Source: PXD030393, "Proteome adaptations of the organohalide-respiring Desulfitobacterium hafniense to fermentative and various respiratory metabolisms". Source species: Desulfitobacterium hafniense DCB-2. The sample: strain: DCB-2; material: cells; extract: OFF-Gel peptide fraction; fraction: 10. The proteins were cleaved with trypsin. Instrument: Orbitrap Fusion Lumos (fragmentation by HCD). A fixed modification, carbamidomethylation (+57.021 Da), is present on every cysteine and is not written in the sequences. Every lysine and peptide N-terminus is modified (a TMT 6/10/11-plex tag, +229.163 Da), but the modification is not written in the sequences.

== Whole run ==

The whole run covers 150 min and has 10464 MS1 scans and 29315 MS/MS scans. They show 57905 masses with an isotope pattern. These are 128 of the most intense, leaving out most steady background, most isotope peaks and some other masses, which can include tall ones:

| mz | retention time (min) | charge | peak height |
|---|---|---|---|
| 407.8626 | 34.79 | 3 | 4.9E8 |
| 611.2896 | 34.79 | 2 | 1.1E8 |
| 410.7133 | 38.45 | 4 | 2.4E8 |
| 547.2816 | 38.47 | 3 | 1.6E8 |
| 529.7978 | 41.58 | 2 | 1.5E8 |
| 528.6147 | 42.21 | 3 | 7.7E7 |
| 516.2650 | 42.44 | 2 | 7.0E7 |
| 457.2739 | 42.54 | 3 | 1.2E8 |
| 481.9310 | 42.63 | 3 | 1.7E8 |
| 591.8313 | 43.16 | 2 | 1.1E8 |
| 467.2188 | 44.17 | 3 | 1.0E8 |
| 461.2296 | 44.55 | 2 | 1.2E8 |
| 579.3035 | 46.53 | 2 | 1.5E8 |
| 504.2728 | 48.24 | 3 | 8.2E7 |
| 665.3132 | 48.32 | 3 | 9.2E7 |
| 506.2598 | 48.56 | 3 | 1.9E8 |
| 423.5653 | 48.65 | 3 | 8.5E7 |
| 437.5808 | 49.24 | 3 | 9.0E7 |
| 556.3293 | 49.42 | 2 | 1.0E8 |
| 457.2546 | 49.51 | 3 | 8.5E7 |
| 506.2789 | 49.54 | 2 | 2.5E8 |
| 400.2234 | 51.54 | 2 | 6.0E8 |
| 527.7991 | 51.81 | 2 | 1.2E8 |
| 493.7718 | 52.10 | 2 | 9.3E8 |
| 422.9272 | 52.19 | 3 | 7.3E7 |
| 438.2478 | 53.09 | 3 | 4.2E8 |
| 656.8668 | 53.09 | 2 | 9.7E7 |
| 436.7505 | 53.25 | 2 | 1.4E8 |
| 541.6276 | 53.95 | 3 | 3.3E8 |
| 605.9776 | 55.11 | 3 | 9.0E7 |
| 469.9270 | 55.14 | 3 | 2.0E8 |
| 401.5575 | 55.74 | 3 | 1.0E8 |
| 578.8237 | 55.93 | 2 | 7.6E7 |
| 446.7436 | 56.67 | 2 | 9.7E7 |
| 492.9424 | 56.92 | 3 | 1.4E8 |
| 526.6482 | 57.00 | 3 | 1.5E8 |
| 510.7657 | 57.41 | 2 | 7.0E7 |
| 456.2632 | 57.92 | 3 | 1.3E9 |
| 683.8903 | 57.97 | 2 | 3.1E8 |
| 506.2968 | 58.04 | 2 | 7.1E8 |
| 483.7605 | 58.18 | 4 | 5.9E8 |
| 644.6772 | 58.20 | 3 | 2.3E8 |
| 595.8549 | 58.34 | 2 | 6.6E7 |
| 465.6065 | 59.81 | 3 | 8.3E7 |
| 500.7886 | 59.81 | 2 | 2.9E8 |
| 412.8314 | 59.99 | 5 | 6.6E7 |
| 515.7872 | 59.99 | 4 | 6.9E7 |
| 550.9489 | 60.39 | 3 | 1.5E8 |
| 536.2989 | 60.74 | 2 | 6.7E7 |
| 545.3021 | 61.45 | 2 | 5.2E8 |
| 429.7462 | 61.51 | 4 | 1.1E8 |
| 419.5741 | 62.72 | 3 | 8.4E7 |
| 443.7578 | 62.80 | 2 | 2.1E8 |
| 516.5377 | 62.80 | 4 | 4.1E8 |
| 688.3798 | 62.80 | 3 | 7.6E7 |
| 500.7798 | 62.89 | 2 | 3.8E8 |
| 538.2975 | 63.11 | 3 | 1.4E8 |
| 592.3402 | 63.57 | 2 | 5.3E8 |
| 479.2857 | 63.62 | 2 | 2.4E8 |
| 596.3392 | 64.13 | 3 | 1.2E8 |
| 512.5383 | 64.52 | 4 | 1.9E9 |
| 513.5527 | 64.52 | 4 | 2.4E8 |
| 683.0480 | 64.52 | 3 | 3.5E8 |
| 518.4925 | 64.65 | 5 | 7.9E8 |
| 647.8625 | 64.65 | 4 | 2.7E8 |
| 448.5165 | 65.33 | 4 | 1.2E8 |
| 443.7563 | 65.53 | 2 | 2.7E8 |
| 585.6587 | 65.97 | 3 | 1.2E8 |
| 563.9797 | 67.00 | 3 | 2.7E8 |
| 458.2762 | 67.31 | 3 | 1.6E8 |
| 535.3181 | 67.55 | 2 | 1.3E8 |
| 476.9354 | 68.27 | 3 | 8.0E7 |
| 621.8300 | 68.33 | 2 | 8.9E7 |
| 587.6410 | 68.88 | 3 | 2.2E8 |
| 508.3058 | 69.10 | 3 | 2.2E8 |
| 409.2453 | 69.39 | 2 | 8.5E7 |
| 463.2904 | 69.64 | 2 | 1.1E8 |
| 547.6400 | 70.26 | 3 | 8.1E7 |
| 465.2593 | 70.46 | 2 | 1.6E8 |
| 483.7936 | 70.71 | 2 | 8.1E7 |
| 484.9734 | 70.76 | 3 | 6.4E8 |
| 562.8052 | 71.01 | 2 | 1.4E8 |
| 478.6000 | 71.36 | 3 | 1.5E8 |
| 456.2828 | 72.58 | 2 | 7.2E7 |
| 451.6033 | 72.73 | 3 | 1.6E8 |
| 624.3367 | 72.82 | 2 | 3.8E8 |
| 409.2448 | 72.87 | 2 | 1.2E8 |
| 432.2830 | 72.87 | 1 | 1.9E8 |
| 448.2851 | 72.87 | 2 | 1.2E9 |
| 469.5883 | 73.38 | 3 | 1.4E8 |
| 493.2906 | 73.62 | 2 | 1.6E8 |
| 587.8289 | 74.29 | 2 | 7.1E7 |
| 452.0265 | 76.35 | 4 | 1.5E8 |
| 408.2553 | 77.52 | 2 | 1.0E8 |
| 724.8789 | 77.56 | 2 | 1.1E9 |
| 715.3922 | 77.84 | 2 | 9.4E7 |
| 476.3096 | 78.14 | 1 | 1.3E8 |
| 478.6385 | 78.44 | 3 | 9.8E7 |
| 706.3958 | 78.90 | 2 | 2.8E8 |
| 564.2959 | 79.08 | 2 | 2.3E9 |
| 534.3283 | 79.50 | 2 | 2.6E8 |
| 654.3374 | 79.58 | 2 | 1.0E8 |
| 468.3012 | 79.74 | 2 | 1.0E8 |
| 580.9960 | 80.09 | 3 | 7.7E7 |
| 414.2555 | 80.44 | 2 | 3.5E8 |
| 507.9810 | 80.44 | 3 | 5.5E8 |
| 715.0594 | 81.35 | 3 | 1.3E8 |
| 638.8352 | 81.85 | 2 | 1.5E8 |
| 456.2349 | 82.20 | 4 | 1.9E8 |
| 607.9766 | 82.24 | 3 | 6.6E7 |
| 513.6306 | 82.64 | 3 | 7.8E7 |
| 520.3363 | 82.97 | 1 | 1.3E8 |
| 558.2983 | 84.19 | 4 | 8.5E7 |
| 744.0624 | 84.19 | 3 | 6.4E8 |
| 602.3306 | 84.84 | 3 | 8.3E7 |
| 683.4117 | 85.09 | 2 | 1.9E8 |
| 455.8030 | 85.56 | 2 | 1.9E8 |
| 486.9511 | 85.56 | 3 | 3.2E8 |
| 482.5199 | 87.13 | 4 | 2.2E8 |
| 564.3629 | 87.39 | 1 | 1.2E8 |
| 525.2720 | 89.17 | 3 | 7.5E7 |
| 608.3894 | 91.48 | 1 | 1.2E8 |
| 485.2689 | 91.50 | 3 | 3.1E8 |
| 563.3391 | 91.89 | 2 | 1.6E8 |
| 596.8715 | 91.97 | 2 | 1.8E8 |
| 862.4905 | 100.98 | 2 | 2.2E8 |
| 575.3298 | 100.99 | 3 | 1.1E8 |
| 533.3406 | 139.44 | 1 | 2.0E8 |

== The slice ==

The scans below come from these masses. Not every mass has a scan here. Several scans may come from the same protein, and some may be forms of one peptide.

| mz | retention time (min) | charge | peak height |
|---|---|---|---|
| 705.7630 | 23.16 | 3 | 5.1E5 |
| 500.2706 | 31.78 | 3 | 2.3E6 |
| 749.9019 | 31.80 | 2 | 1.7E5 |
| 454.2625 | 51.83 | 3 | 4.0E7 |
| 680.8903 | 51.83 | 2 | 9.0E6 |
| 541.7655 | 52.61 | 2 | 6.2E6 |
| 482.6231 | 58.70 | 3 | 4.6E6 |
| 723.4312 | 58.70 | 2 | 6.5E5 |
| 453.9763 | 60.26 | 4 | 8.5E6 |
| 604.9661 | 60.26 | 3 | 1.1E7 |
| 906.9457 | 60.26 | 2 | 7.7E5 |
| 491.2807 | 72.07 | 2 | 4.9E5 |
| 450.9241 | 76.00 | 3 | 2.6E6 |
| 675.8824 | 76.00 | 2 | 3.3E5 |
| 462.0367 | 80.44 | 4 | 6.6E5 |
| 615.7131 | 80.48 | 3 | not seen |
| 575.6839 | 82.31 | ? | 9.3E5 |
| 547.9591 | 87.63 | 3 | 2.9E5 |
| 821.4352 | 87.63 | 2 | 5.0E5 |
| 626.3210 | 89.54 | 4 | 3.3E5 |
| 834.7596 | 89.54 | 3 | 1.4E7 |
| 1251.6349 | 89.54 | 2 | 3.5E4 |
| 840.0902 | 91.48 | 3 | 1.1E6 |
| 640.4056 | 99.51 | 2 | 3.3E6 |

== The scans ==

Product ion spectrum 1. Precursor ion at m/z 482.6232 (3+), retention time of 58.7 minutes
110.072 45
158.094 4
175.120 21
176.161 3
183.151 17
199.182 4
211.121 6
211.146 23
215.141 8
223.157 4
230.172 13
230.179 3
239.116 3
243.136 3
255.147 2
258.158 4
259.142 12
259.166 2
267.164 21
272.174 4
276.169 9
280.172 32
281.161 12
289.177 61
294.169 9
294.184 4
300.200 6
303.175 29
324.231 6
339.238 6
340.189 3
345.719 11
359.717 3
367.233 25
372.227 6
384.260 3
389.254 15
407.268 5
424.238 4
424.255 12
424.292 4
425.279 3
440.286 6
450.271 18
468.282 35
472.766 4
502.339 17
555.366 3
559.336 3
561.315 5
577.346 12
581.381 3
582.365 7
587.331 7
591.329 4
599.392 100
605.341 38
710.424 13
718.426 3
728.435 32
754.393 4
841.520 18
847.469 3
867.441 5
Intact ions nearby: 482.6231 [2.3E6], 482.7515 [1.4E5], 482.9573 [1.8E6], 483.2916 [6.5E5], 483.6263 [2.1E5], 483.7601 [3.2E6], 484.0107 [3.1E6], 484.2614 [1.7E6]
Fragment assignments: 175.12 -> y1, 276.17 -> y2, 389.25 -> y3, 502.34 -> y4, 599.39 -> y5, 300.20 -> y5^2, 728.44 -> y6, 841.52 -> y7, 367.23 -> b1, 468.28 -> b2, 605.34 -> b3, 303.18 -> b3^2, 718.43 -> b4, 359.72 -> b4^2, 847.47 -> b5, 424.24 -> b5^2, 472.77 -> b6^2, 158.09 -> y1-NH3, 258.16 -> y2-H2O, 259.14 -> y2-NH3, 372.23 -> y3-NH3, 581.38 -> y5-H2O, 582.37 -> y5-NH3, 710.42 -> y6-H2O, 450.27 -> b2-H2O, 587.33 -> b3-H2O, 294.17 -> b3-H2O^2, 339.24 -> a1, 440.29 -> a2, 577.35 -> a3, 183.15 -> internal PL-CO, 211.12 -> internal TH-CO, 211.15 -> internal PL, 215.14 -> internal IT, 239.12 -> internal TH, 243.14 -> internal IE, 324.23 -> internal PLI, 340.19 -> internal IEP, 425.28 -> internal PLIT, 110.07 -> immonium H, 230.17 -> whole tag
Match: HTHIEPLITR (0.99)
Source protein: L-seryl-tRNA(Sec) selenium transferase (selA, B8FUK2)

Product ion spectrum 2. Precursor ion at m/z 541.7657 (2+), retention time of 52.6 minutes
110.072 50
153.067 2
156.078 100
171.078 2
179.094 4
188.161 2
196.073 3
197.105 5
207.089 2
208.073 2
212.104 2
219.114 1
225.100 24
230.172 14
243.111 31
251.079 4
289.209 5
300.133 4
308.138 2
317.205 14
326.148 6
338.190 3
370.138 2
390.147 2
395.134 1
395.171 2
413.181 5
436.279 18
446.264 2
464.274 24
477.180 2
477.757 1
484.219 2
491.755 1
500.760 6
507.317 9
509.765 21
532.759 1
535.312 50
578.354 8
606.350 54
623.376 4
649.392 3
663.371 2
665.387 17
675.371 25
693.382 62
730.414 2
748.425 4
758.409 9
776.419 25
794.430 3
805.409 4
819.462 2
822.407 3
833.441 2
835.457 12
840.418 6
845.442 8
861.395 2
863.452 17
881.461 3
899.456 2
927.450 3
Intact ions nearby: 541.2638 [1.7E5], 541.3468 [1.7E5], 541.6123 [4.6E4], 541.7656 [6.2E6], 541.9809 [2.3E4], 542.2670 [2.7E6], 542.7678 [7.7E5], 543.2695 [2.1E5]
Fragment assignments: 156.08 -> y1, 243.11 -> y2, 390.15 -> y3, 477.18 -> y4, 317.21 -> b1, 464.27 -> b2, 535.31 -> b3, 606.35 -> b4, 693.38 -> b5, 840.42 -> b6, 927.45 -> b7, 225.10 -> y2-H2O, 326.15 -> y3-CH4SO, 413.18 -> y4-CH4SO, 484.22 -> y5-CH4SO, 446.26 -> b2-H2O, 675.37 -> b5-H2O, 776.42 -> b6-CH4SO, 822.41 -> b6-H2O, 863.45 -> b7-CH4SO, 289.21 -> a1, 436.28 -> a2, 507.32 -> a3, 578.35 -> a4, 665.39 -> a5, 899.46 -> a7, 509.77 -> parent-CH4SO^2, 532.76 -> parent-H2O^2, 219.11 -> internal FA, 110.07 -> immonium H, 230.17 -> whole tag
Match: SFAASM[+15.9949]SH (0.99)
Source protein: L-seryl-tRNA(Sec) selenium transferase (selA, B8FUK2)

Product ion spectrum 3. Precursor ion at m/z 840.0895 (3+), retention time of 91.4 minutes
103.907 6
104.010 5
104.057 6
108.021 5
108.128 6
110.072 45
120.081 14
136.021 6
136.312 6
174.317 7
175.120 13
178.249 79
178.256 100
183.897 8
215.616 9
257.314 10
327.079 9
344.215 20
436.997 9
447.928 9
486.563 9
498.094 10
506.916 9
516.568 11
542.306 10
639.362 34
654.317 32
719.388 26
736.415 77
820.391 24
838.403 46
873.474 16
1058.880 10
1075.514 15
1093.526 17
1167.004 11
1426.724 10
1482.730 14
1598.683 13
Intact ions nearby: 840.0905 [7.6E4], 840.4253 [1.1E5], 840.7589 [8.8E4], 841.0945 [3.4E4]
Fragment assignments: 175.12 -> y1, 542.31 -> y6, 639.36 -> y7, 736.42 -> y8, 873.47 -> y9, 344.22 -> b1, 654.32 -> b3, 838.40 -> b5, 1093.53 -> b8, 1482.73 -> b11, 719.39 -> y8-NH3, 820.39 -> b5-H2O, 1075.51 -> b8-H2O, 110.07 -> immonium H, 120.08 -> immonium F
Match: NFM[+31.9898]PSPGTIEFYHPPGGPGVR (0.90)
Source protein: Biotin carboxylase (Dhaf_3507, B8FQ64)

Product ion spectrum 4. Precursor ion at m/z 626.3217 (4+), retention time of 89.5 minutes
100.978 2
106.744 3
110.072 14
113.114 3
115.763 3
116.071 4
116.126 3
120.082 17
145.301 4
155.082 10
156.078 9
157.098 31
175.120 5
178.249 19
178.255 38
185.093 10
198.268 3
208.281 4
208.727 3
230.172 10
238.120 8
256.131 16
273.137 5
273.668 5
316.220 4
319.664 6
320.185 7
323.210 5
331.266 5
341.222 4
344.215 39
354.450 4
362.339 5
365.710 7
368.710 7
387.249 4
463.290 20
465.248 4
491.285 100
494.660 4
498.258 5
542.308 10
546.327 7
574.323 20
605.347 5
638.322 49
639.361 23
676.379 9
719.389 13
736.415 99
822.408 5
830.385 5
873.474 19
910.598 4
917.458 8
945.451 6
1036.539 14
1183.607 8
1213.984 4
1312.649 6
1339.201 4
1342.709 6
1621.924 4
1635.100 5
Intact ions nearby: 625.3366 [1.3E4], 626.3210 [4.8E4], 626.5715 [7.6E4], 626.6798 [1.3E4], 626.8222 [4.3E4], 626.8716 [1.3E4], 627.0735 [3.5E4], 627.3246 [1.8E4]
Compared with scan 3, this peptide measures about 15.99 Da lighter. Recurring here: scan 3's b1, y1, y6, y7, y8 and y9. Shifted by that mass: that scan's b3 to 638.32, b5 to 822.41.
Fragment assignments: 175.12 -> y1, 542.31 -> y6, 639.36 -> y7, 320.19 -> y7^2, 736.42 -> y8, 368.71 -> y8^2, 873.47 -> y9, 1036.54 -> y10, 1183.61 -> y11, 1312.65 -> y12, 344.22 -> b1, 491.29 -> b2, 638.32 -> b3, 822.41 -> b5, 719.39 -> y8-NH3, 574.32 -> b3-CH4SO, 316.22 -> a1, 463.29 -> a2, 155.08 -> internal PG, 157.10 -> internal GV, 185.09 -> internal PS, 238.12 -> internal PGT-H2O, 256.13 -> internal PGT, 465.25 -> internal PGGPGV, 498.26 -> internal PGTIE, 110.07 -> immonium H, 120.08 -> immonium F, 230.17 -> whole tag
Match: NFM[+15.9949]PSPGTIEFYHPPGGPGVR (0.99)
Source protein: Biotin carboxylase (Dhaf_3507, B8FQ64)

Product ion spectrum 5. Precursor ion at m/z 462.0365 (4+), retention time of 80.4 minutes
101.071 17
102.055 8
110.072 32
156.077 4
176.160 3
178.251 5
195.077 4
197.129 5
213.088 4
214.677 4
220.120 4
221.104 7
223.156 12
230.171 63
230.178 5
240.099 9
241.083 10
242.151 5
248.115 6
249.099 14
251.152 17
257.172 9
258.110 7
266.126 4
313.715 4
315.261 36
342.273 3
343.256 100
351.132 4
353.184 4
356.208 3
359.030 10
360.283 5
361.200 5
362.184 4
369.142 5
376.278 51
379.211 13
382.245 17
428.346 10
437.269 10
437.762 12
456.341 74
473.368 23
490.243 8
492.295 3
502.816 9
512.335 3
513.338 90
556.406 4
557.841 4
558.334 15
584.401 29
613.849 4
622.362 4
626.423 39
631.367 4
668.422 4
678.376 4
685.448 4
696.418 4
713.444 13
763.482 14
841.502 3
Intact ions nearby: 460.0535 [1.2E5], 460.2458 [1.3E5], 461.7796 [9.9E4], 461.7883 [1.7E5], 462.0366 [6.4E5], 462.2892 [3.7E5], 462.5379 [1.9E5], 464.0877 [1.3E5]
Fragment assignments: 376.28 -> y1, 513.34 -> y2, 257.17 -> y2^2, 626.42 -> y3, 313.72 -> y3^2, 763.48 -> y4, 382.25 -> y4^2, 502.82 -> y6^2, 631.37 -> y8^2, 343.26 -> b1, 456.34 -> b2, 584.40 -> b3, 713.44 -> b4, 841.50 -> b5, 437.76 -> y5-NH3^2, 558.33 -> y7-NH3^2, 622.36 -> y8-H2O^2, 696.42 -> b4-NH3, 315.26 -> a1, 428.35 -> a2, 556.41 -> a3, 685.45 -> a4, 223.16 -> internal HL-CO, 240.10 -> internal QE-H2O, 242.15 -> internal IQ, 251.15 -> internal HL, 258.11 -> internal QE, 266.13 -> internal QH, 379.21 -> internal LQH, 492.30 -> internal LQHL, 101.07 -> immonium Q, 102.06 -> immonium E, 110.07 -> immonium H, 230.17 -> whole tag
Match: IIQEQLQHLHK (0.99)
Source protein: Rqc2 homolog RqcH (rqcH, B8FSE3)

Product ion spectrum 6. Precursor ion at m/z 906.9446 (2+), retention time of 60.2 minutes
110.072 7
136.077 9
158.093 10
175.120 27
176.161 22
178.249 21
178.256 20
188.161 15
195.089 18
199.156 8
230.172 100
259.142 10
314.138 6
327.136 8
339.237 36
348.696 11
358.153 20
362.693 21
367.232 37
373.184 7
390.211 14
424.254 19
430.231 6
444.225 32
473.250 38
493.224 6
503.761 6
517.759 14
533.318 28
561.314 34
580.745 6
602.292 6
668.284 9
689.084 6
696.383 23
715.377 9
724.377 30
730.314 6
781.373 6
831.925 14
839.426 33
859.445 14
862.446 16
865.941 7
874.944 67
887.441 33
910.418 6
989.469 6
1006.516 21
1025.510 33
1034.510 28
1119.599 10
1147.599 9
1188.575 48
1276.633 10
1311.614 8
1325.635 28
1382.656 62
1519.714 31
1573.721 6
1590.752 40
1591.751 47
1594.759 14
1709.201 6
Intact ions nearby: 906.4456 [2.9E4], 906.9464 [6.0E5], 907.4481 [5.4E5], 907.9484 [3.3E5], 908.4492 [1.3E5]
Fragment assignments: 175.12 -> y1, 390.21 -> y3, 367.23 -> b1, 424.25 -> b2, 561.31 -> b3, 724.38 -> b4, 887.44 -> b5, 1034.51 -> b6, 517.76 -> b6^2, 1147.60 -> b7, 1276.63 -> b8, 158.09 -> y1-NH3, 259.14 -> y2-NH3, 373.18 -> y3-NH3, 473.25 -> y4-CH4SO, 602.29 -> y5-CH4SO, 715.38 -> y6-CH4SO, 862.45 -> y7-CH4SO, 1025.51 -> y8-CH4SO, 1188.58 -> y9-CH4SO, 1325.64 -> y10-CH4SO, 1382.66 -> y11-CH4SO, 1519.71 -> b10-H2O, 339.24 -> a1, 533.32 -> a3, 696.38 -> a4, 859.45 -> a5, 1006.52 -> a6, 1119.60 -> a7, 874.94 -> parent-CH4SO^2, 358.15 -> internal GHY, 110.07 -> immonium H, 136.08 -> immonium Y, 230.17 -> whole tag
Match: HGHYYFIEM[+15.9949]NTR (0.99)
Source protein: Biotin carboxylase (Dhaf_3507, B8FQ64)

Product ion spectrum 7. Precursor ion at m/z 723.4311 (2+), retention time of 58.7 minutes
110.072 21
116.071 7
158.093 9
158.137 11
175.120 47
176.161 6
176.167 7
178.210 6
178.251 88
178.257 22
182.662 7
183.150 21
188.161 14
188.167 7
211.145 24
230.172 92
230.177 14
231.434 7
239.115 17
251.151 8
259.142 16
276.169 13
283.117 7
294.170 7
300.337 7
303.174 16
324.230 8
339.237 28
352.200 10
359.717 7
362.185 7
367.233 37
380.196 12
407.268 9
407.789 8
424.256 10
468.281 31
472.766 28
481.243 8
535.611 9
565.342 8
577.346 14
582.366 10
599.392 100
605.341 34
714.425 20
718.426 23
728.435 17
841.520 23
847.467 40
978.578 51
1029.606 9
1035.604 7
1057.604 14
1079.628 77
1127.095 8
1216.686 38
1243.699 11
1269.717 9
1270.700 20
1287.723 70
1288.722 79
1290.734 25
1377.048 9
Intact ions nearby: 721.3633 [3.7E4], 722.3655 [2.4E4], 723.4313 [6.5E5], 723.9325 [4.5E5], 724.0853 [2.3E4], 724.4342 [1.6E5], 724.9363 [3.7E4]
The same neutral mass as scan 1, at another charge and at about the same time. Shared peaks include that scan's b4, b5, b6^2, y1, y2, y5, y6 and y7.
Fragment assignments: 175.12 -> y1, 276.17 -> y2, 599.39 -> y5, 728.44 -> y6, 841.52 -> y7, 978.58 -> y8, 1079.63 -> y9, 367.23 -> b1, 468.28 -> b2, 605.34 -> b3, 718.43 -> b4, 847.47 -> b5, 472.77 -> b6^2, 1057.60 -> b7, 158.09 -> y1-NH3, 259.14 -> y2-NH3, 582.37 -> y5-NH3, 339.24 -> a1, 577.35 -> a3, 1029.61 -> a7, 714.43 -> parent-H2O^2, 183.15 -> internal PL-CO, 211.15 -> internal PL, 239.12 -> internal TH, 251.15 -> internal HI, 324.23 -> internal PLI, 352.20 -> internal THI, 362.19 -> internal HIE-H2O, 380.20 -> internal HIE, 481.24 -> internal THIE, 110.07 -> immonium H, 230.17 -> whole tag
Match: HTHIEPLITR (0.99)
Source protein: L-seryl-tRNA(Sec) selenium transferase (selA, B8FUK2)

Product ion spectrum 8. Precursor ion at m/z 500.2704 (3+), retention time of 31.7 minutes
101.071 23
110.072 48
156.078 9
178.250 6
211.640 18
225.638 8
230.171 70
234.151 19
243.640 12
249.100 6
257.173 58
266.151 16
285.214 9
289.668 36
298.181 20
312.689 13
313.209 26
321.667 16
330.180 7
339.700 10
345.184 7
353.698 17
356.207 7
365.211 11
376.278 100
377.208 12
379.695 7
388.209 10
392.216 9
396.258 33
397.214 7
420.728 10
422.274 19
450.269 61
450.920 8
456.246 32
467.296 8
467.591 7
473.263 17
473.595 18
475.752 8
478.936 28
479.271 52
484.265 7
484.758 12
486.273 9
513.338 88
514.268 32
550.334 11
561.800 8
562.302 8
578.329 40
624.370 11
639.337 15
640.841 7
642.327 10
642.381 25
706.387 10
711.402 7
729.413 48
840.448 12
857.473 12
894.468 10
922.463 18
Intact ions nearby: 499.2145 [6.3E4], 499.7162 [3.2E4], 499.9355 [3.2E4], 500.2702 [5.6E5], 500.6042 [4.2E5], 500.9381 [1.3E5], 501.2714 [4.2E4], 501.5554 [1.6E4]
Fragment assignments: 376.28 -> y1, 513.34 -> y2, 257.17 -> y2^2, 642.38 -> y3, 729.41 -> y4, 365.21 -> y4^2, 857.47 -> y5, 561.80 -> y7^2, 377.21 -> b1, 514.27 -> b2, 642.33 -> b3, 321.67 -> b3^2, 624.37 -> y3-H2O, 312.69 -> y3-H2O^2, 711.40 -> y4-H2O, 356.21 -> y4-H2O^2, 840.45 -> y5-NH3, 420.73 -> y5-NH3^2, 484.27 -> y6-H2O^2, 484.76 -> y6-NH3^2, 450.27 -> b2-CH4SO, 578.33 -> b3-CH4SO, 706.39 -> b4-CH4SO, 922.46 -> b6-CH4SO, 486.27 -> a2, 478.94 -> parent-CH4SO^3, 101.07 -> immonium Q, 110.07 -> immonium H, 230.17 -> whole tag, 562.30 -> y7^2 isotope
Match: M[+15.9949]HQQSEHK (0.99)
Source protein: NH(3)-dependent NAD(+) synthetase (nadE, B8FWX5)

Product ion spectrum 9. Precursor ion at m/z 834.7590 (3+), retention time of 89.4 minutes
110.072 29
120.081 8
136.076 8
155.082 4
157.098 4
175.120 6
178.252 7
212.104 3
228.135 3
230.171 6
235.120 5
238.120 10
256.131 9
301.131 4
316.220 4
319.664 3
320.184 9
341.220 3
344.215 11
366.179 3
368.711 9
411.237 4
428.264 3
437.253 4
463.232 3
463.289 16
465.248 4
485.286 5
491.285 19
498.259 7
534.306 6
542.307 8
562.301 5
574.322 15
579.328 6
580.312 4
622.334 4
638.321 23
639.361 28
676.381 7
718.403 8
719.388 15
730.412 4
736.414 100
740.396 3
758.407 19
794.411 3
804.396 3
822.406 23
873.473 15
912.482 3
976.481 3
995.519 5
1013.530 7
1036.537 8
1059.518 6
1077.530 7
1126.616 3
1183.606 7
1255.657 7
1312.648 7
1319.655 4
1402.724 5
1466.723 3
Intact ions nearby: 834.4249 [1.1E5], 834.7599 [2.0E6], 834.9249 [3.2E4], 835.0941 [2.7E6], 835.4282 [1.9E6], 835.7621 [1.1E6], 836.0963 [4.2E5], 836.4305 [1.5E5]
The same neutral mass as scan 4, at another charge and at about the same time. The peaks in common include scan 4's y7, y7^2, y8, y8^2, y9, y10, y11 and y12.
Fragment assignments: 175.12 -> y1, 428.26 -> y4, 485.29 -> y5, 542.31 -> y6, 639.36 -> y7, 320.18 -> y7^2, 736.41 -> y8, 368.71 -> y8^2, 873.47 -> y9, 1036.54 -> y10, 1183.61 -> y11, 1312.65 -> y12, 344.22 -> b1, 491.29 -> b2, 638.32 -> b3, 822.41 -> b5, 976.48 -> b7, 1077.53 -> b8, 1319.66 -> b10, 1466.72 -> b11, 411.24 -> y4-NH3, 622.33 -> y7-NH3, 719.39 -> y8-NH3, 574.32 -> b3-CH4SO, 758.41 -> b5-CH4SO, 804.40 -> b5-H2O, 912.48 -> b7-CH4SO, 1013.53 -> b8-CH4SO, 1059.52 -> b8-H2O, 1126.62 -> b9-CH4SO, 1255.66 -> b10-CH4SO, 1402.72 -> b11-CH4SO, 316.22 -> a1, 463.29 -> a2, 794.41 -> a5, 155.08 -> internal PG, 157.10 -> internal GV, 212.10 -> internal PGG, 235.12 -> internal HP, 238.12 -> internal PGT-H2O, 256.13 -> internal PGT, 301.13 -> internal YH, 366.18 -> internal PGGPG, 463.23 -> internal PPGGPG, 465.25 -> internal PGGPGV, 498.26 -> internal PGTIE, 110.07 -> immonium H, 120.08 -> immonium F, 136.08 -> immonium Y, 230.17 -> whole tag
Match: NFM[+15.9949]PSPGTIEFYHPPGGPGVR (0.99)
Source protein: Biotin carboxylase (Dhaf_3507, B8FQ64)

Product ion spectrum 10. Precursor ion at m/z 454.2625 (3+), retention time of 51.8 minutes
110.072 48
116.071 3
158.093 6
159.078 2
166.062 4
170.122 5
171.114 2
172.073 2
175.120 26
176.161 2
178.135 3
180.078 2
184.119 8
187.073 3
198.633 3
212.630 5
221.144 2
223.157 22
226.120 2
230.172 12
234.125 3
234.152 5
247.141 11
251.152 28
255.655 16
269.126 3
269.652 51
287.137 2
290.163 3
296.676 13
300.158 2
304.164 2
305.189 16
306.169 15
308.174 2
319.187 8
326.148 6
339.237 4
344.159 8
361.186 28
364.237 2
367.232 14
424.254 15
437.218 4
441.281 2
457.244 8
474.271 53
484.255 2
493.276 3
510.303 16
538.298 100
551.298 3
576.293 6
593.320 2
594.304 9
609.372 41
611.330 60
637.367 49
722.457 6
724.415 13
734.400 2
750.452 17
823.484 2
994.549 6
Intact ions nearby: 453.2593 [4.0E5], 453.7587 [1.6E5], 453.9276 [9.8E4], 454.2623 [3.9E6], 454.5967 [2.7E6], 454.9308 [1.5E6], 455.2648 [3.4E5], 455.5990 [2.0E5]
Fragment assignments: 175.12 -> y1, 304.16 -> y2, 361.19 -> y3, 474.27 -> y4, 611.33 -> y5, 306.17 -> y5^2, 724.42 -> y6, 823.48 -> y7, 994.55 -> y9, 367.23 -> b1, 184.12 -> b1^2, 424.25 -> b2, 212.63 -> b2^2, 538.30 -> b3, 269.65 -> b3^2, 637.37 -> b4, 319.19 -> b4^2, 750.45 -> b5, 158.09 -> y1-NH3, 287.14 -> y2-NH3, 344.16 -> y3-NH3, 457.24 -> y4-NH3, 593.32 -> y5-H2O, 594.30 -> y5-NH3, 339.24 -> a1, 510.30 -> a3, 609.37 -> a4, 722.46 -> a5, 159.08 -> internal GE-CO, 171.11 -> internal LG, 172.07 -> internal GN, 187.07 -> internal GE, 223.16 -> internal IH-CO, 251.15 -> internal IH, 300.16 -> internal LGE, 308.17 -> internal HLG, 364.24 -> internal IHL, 437.22 -> internal HLGE, 110.07 -> immonium H, 230.17 -> whole tag
Match: HGNVIHLGER (0.99)
Source protein: Biotin carboxylase (Dhaf_3507, B8FQ64)

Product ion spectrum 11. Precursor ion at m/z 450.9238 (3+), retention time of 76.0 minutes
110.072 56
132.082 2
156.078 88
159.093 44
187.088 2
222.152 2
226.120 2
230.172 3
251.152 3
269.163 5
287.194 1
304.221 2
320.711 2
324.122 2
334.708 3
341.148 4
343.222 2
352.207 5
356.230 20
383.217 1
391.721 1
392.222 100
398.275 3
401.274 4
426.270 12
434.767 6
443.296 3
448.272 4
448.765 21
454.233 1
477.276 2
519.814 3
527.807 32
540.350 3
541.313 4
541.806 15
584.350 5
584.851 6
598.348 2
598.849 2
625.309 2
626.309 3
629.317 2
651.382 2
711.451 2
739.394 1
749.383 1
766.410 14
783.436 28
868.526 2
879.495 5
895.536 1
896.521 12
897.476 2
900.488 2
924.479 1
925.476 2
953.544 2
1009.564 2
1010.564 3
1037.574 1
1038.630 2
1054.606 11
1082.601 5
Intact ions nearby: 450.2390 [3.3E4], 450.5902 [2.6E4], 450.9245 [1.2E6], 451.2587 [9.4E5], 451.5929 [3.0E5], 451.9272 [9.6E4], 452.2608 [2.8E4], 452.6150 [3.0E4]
Fragment assignments: 156.08 -> y1, 269.16 -> y2, 287.19 -> b1, 443.30 -> b2, 222.15 -> b2^2, 540.35 -> b3, 334.71 -> b4^2, 783.44 -> b5, 392.22 -> b5^2, 896.52 -> b6, 448.77 -> b6^2, 1082.60 -> b7, 541.81 -> b7^2, 598.35 -> b8^2, 251.15 -> y2-H2O, 426.27 -> b2-NH3, 651.38 -> b4-NH3, 766.41 -> b5-NH3, 383.22 -> b5-H2O^2, 879.50 -> b6-NH3, 868.53 -> a6, 1054.61 -> a7, 226.12 -> internal PQ, 341.15 -> internal PQD, 454.23 -> internal PQDL, 110.07 -> immonium H, 159.09 -> immonium W, 230.17 -> whole tag, 598.85 -> b8^2 isotope
Match: GRPQDLWLH (0.99)
Source protein: Rqc2 homolog RqcH (rqcH, B8FSE3)

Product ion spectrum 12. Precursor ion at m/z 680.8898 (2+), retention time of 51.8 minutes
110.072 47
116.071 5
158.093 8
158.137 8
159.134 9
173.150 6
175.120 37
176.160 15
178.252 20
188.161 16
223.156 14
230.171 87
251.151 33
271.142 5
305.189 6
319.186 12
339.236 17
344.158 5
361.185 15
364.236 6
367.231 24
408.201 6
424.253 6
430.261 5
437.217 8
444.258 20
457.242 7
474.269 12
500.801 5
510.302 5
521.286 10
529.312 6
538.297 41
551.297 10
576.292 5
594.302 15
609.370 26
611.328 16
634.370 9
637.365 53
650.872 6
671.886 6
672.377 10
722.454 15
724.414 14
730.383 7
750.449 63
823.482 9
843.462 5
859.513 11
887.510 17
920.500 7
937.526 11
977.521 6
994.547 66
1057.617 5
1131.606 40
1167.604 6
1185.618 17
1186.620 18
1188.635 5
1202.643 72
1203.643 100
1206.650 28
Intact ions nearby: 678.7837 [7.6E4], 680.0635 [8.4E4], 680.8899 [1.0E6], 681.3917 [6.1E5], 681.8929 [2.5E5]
The same neutral mass as scan 10, in a different charge state and at about the same time. The peaks in common include that scan's b5, y1, y3, y4, y5, y6, y7 and y9.
Fragment assignments: 175.12 -> y1, 361.19 -> y3, 474.27 -> y4, 611.33 -> y5, 724.41 -> y6, 823.48 -> y7, 937.53 -> y8, 994.55 -> y9, 367.23 -> b1, 424.25 -> b2, 538.30 -> b3, 637.37 -> b4, 750.45 -> b5, 887.51 -> b6, 444.26 -> b6^2, 500.80 -> b7^2, 1057.62 -> b8, 529.31 -> b8^2, 158.09 -> y1-NH3, 344.16 -> y3-NH3, 457.24 -> y4-NH3, 594.30 -> y5-NH3, 920.50 -> y8-NH3, 977.52 -> y9-NH3, 339.24 -> a1, 510.30 -> a3, 609.37 -> a4, 722.45 -> a5, 859.51 -> a6, 671.89 -> parent-H2O^2, 672.38 -> parent-NH3^2, 223.16 -> internal IH-CO, 251.15 -> internal IH, 271.14 -> internal GNV, 364.24 -> internal IHL, 437.22 -> internal HLGE, 110.07 -> immonium H, 230.17 -> whole tag
Match: HGNVIHLGER (0.99)
Source protein: Biotin carboxylase (Dhaf_3507, B8FQ64)

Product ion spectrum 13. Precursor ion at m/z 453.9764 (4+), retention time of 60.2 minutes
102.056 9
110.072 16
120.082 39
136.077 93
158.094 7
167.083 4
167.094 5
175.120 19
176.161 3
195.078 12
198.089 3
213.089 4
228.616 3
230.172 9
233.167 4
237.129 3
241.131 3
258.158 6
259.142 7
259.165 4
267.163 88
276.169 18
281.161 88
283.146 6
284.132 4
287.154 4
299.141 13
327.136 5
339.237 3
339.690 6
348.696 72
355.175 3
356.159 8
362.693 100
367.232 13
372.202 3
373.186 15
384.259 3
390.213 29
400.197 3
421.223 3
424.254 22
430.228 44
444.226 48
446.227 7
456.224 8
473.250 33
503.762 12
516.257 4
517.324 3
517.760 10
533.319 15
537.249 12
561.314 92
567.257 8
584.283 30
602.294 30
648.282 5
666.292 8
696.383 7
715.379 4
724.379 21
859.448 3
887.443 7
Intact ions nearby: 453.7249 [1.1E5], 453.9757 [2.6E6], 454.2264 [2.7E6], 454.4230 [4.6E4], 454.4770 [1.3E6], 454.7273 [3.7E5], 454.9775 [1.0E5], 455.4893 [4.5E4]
The same neutral mass as scan 6, at another charge and at about the same time. Recurring here: that scan's b1, b2, b3, b4, b5, b6^2, y1 and y3.
Fragment assignments: 175.12 -> y1, 276.17 -> y2, 390.21 -> y3, 537.25 -> y4, 666.29 -> y5, 367.23 -> b1, 424.25 -> b2, 561.31 -> b3, 281.16 -> b3^2, 724.38 -> b4, 362.69 -> b4^2, 887.44 -> b5, 444.23 -> b5^2, 517.76 -> b6^2, 158.09 -> y1-NH3, 258.16 -> y2-H2O, 259.14 -> y2-NH3, 372.20 -> y3-H2O, 373.19 -> y3-NH3, 473.25 -> y4-CH4SO, 602.29 -> y5-CH4SO, 648.28 -> y5-H2O, 715.38 -> y6-CH4SO, 339.24 -> a1, 533.32 -> a3, 696.38 -> a4, 859.45 -> a5, 299.14 -> internal YY-CO, 327.14 -> internal YY, 102.06 -> immonium E, 110.07 -> immonium H, 120.08 -> immonium F, 136.08 -> immonium Y, 230.17 -> whole tag
Match: HGHYYFIEM[+15.9949]NTR (0.99)
Source protein: Biotin carboxylase (Dhaf_3507, B8FQ64)

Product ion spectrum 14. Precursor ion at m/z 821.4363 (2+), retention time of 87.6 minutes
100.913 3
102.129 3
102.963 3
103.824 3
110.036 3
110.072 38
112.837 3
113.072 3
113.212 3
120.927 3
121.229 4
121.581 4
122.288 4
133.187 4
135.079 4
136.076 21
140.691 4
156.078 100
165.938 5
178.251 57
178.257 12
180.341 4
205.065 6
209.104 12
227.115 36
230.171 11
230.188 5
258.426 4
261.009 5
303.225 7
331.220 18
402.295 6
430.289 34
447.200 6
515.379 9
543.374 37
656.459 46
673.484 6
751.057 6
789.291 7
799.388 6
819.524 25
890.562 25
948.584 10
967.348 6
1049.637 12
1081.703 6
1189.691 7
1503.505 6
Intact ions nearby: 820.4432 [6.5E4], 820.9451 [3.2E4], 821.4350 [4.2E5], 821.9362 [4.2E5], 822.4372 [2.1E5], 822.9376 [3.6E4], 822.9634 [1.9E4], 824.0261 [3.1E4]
Fragment assignments: 156.08 -> y1, 227.12 -> y2, 447.20 -> y4, 331.22 -> b1, 430.29 -> b2, 543.37 -> b3, 656.46 -> b4, 819.52 -> b5, 890.56 -> b6, 209.10 -> y2-H2O, 303.23 -> a1, 402.30 -> a2, 515.38 -> a3, 205.07 -> internal M[+15.9949]G, 110.07 -> immonium H, 136.08 -> immonium Y, 230.17 -> whole tag
Match: TVILYAGTM[+15.9949]GYAH (0.99)
Source protein: Glycosyl transferase group 1 (Dhaf_4499, B8FWK2)

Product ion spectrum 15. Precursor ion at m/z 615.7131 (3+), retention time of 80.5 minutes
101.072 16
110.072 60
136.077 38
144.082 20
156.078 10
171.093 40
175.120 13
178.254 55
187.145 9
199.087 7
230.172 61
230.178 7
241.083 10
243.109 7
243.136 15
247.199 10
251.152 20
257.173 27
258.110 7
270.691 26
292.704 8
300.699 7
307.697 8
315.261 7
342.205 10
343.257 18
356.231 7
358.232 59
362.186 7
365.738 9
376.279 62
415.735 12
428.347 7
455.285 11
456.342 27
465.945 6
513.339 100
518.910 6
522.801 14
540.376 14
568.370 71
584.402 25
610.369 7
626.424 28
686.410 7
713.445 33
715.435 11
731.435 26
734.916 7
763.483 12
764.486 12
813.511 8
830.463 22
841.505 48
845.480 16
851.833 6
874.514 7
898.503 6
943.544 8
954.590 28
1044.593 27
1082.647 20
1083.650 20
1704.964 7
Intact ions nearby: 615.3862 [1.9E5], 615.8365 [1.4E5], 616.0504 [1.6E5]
The same neutral mass as scan 5, at another charge and at about the same time. The peaks in common include scan 5's b3, b4, b5, y1, y2, y2^2, y3 and y4.
Fragment assignments: 376.28 -> y1, 513.34 -> y2, 257.17 -> y2^2, 626.42 -> y3, 763.48 -> y4, 343.26 -> b1, 456.34 -> b2, 584.40 -> b3, 713.45 -> b4, 841.51 -> b5, 954.59 -> b6, 1082.65 -> b7, 874.51 -> y5-NH3, 315.26 -> a1, 428.35 -> a2, 813.51 -> a5, 101.07 -> immonium Q, 110.07 -> immonium H, 230.17 -> whole tag, 1083.65 -> b7 isotope
Match: IIQEQLQHLHK (0.99)
Source protein: Rqc2 homolog RqcH (rqcH, B8FSE3)

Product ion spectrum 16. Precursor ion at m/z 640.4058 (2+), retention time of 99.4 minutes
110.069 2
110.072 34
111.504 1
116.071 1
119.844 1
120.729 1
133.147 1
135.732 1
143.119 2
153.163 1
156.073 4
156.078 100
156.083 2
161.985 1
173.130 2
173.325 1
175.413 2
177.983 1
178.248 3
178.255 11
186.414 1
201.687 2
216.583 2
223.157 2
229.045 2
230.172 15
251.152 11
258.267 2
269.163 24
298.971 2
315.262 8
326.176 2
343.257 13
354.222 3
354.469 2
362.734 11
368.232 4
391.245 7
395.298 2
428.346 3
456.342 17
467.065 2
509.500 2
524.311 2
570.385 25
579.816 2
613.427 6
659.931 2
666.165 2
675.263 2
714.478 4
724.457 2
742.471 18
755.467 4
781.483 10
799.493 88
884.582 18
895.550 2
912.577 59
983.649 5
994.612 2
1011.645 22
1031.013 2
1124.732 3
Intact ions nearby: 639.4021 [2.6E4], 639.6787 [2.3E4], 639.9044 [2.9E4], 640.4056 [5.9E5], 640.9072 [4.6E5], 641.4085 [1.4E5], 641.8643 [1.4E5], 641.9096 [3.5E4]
Fragment assignments: 156.08 -> y1, 269.16 -> y2, 368.23 -> y3, 343.26 -> b1, 456.34 -> b2, 570.39 -> b3, 742.47 -> b5, 799.49 -> b6, 912.58 -> b7, 1011.65 -> b8, 1124.73 -> b9, 251.15 -> y2-H2O, 724.46 -> b5-H2O, 781.48 -> b6-H2O, 895.55 -> b7-NH3, 994.61 -> b8-NH3, 315.26 -> a1, 428.35 -> a2, 714.48 -> a5, 884.58 -> a7, 983.65 -> a8, 110.07 -> immonium H, 230.17 -> whole tag
Match: LINATGIVLH (0.99)
Source protein: L-seryl-tRNA(Sec) selenium transferase (selA, B8FUK2)

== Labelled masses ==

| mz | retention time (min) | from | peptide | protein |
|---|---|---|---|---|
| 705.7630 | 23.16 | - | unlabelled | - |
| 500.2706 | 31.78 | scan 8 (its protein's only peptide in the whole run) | M[+15.9949]HQQSEHK | nadE (rests on one peptide) |
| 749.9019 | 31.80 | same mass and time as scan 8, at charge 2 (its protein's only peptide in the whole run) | M[+15.9949]HQQSEHK | nadE (rests on one peptide) |
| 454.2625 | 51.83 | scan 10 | HGNVIHLGER | Biotin carboxylase (B8FQ64) |
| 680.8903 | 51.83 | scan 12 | HGNVIHLGER | Biotin carboxylase (B8FQ64) |
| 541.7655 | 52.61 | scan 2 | SFAASM[+15.9949]SH | selA |
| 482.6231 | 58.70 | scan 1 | HTHIEPLITR | selA |
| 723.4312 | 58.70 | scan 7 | HTHIEPLITR | selA |
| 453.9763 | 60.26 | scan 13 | HGHYYFIEM[+15.9949]NTR | Biotin carboxylase (B8FQ64) |
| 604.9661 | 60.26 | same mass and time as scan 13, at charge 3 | HGHYYFIEM[+15.9949]NTR | Biotin carboxylase (B8FQ64) |
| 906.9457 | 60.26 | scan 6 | HGHYYFIEM[+15.9949]NTR | Biotin carboxylase (B8FQ64) |
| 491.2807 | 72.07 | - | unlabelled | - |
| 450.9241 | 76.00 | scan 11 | GRPQDLWLH | rqcH |
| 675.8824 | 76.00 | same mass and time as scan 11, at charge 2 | GRPQDLWLH | rqcH |
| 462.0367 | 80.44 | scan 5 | IIQEQLQHLHK | rqcH |
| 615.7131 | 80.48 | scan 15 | IIQEQLQHLHK | rqcH |
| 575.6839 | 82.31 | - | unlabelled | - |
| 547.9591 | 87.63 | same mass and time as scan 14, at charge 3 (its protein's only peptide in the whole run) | TVILYAGTM[+15.9949]GYAH | Glycosyl transferase group 1 (B8FWK2) (rests on one peptide) |
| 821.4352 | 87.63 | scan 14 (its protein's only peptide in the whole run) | TVILYAGTM[+15.9949]GYAH | Glycosyl transferase group 1 (B8FWK2) (rests on one peptide) |
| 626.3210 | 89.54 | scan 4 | NFM[+15.9949]PSPGTIEFYHPPGGPGVR | Biotin carboxylase (B8FQ64) |
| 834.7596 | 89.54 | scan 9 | NFM[+15.9949]PSPGTIEFYHPPGGPGVR | Biotin carboxylase (B8FQ64) |
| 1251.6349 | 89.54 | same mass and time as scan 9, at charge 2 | NFM[+15.9949]PSPGTIEFYHPPGGPGVR | Biotin carboxylase (B8FQ64) |
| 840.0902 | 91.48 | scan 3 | NFM[+31.9898]PSPGTIEFYHPPGGPGVR | Biotin carboxylase (B8FQ64) |
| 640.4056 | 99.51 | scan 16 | LINATGIVLH | selA |

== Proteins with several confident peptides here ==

- Scans 1, 2, 7 and 16: 3 peptides of L-seryl-tRNA(Sec) selenium transferase (selA, B8FUK2). These scans cover residues 58-65, 94-103 and 142-151 of its 476 residues.
- Scans 3, 4, 6, 9, 10, 12 and 13: 3 peptides of Biotin carboxylase (Dhaf_3507, B8FQ64). These scans cover residues 218-227, 281-292 and 347-367 of its 448 residues.
- Scans 5, 11 and 15: 2 peptides of Rqc2 homolog RqcH (rqcH, B8FSE3). These scans cover residues 319-329 and 550-558 of its 652 residues.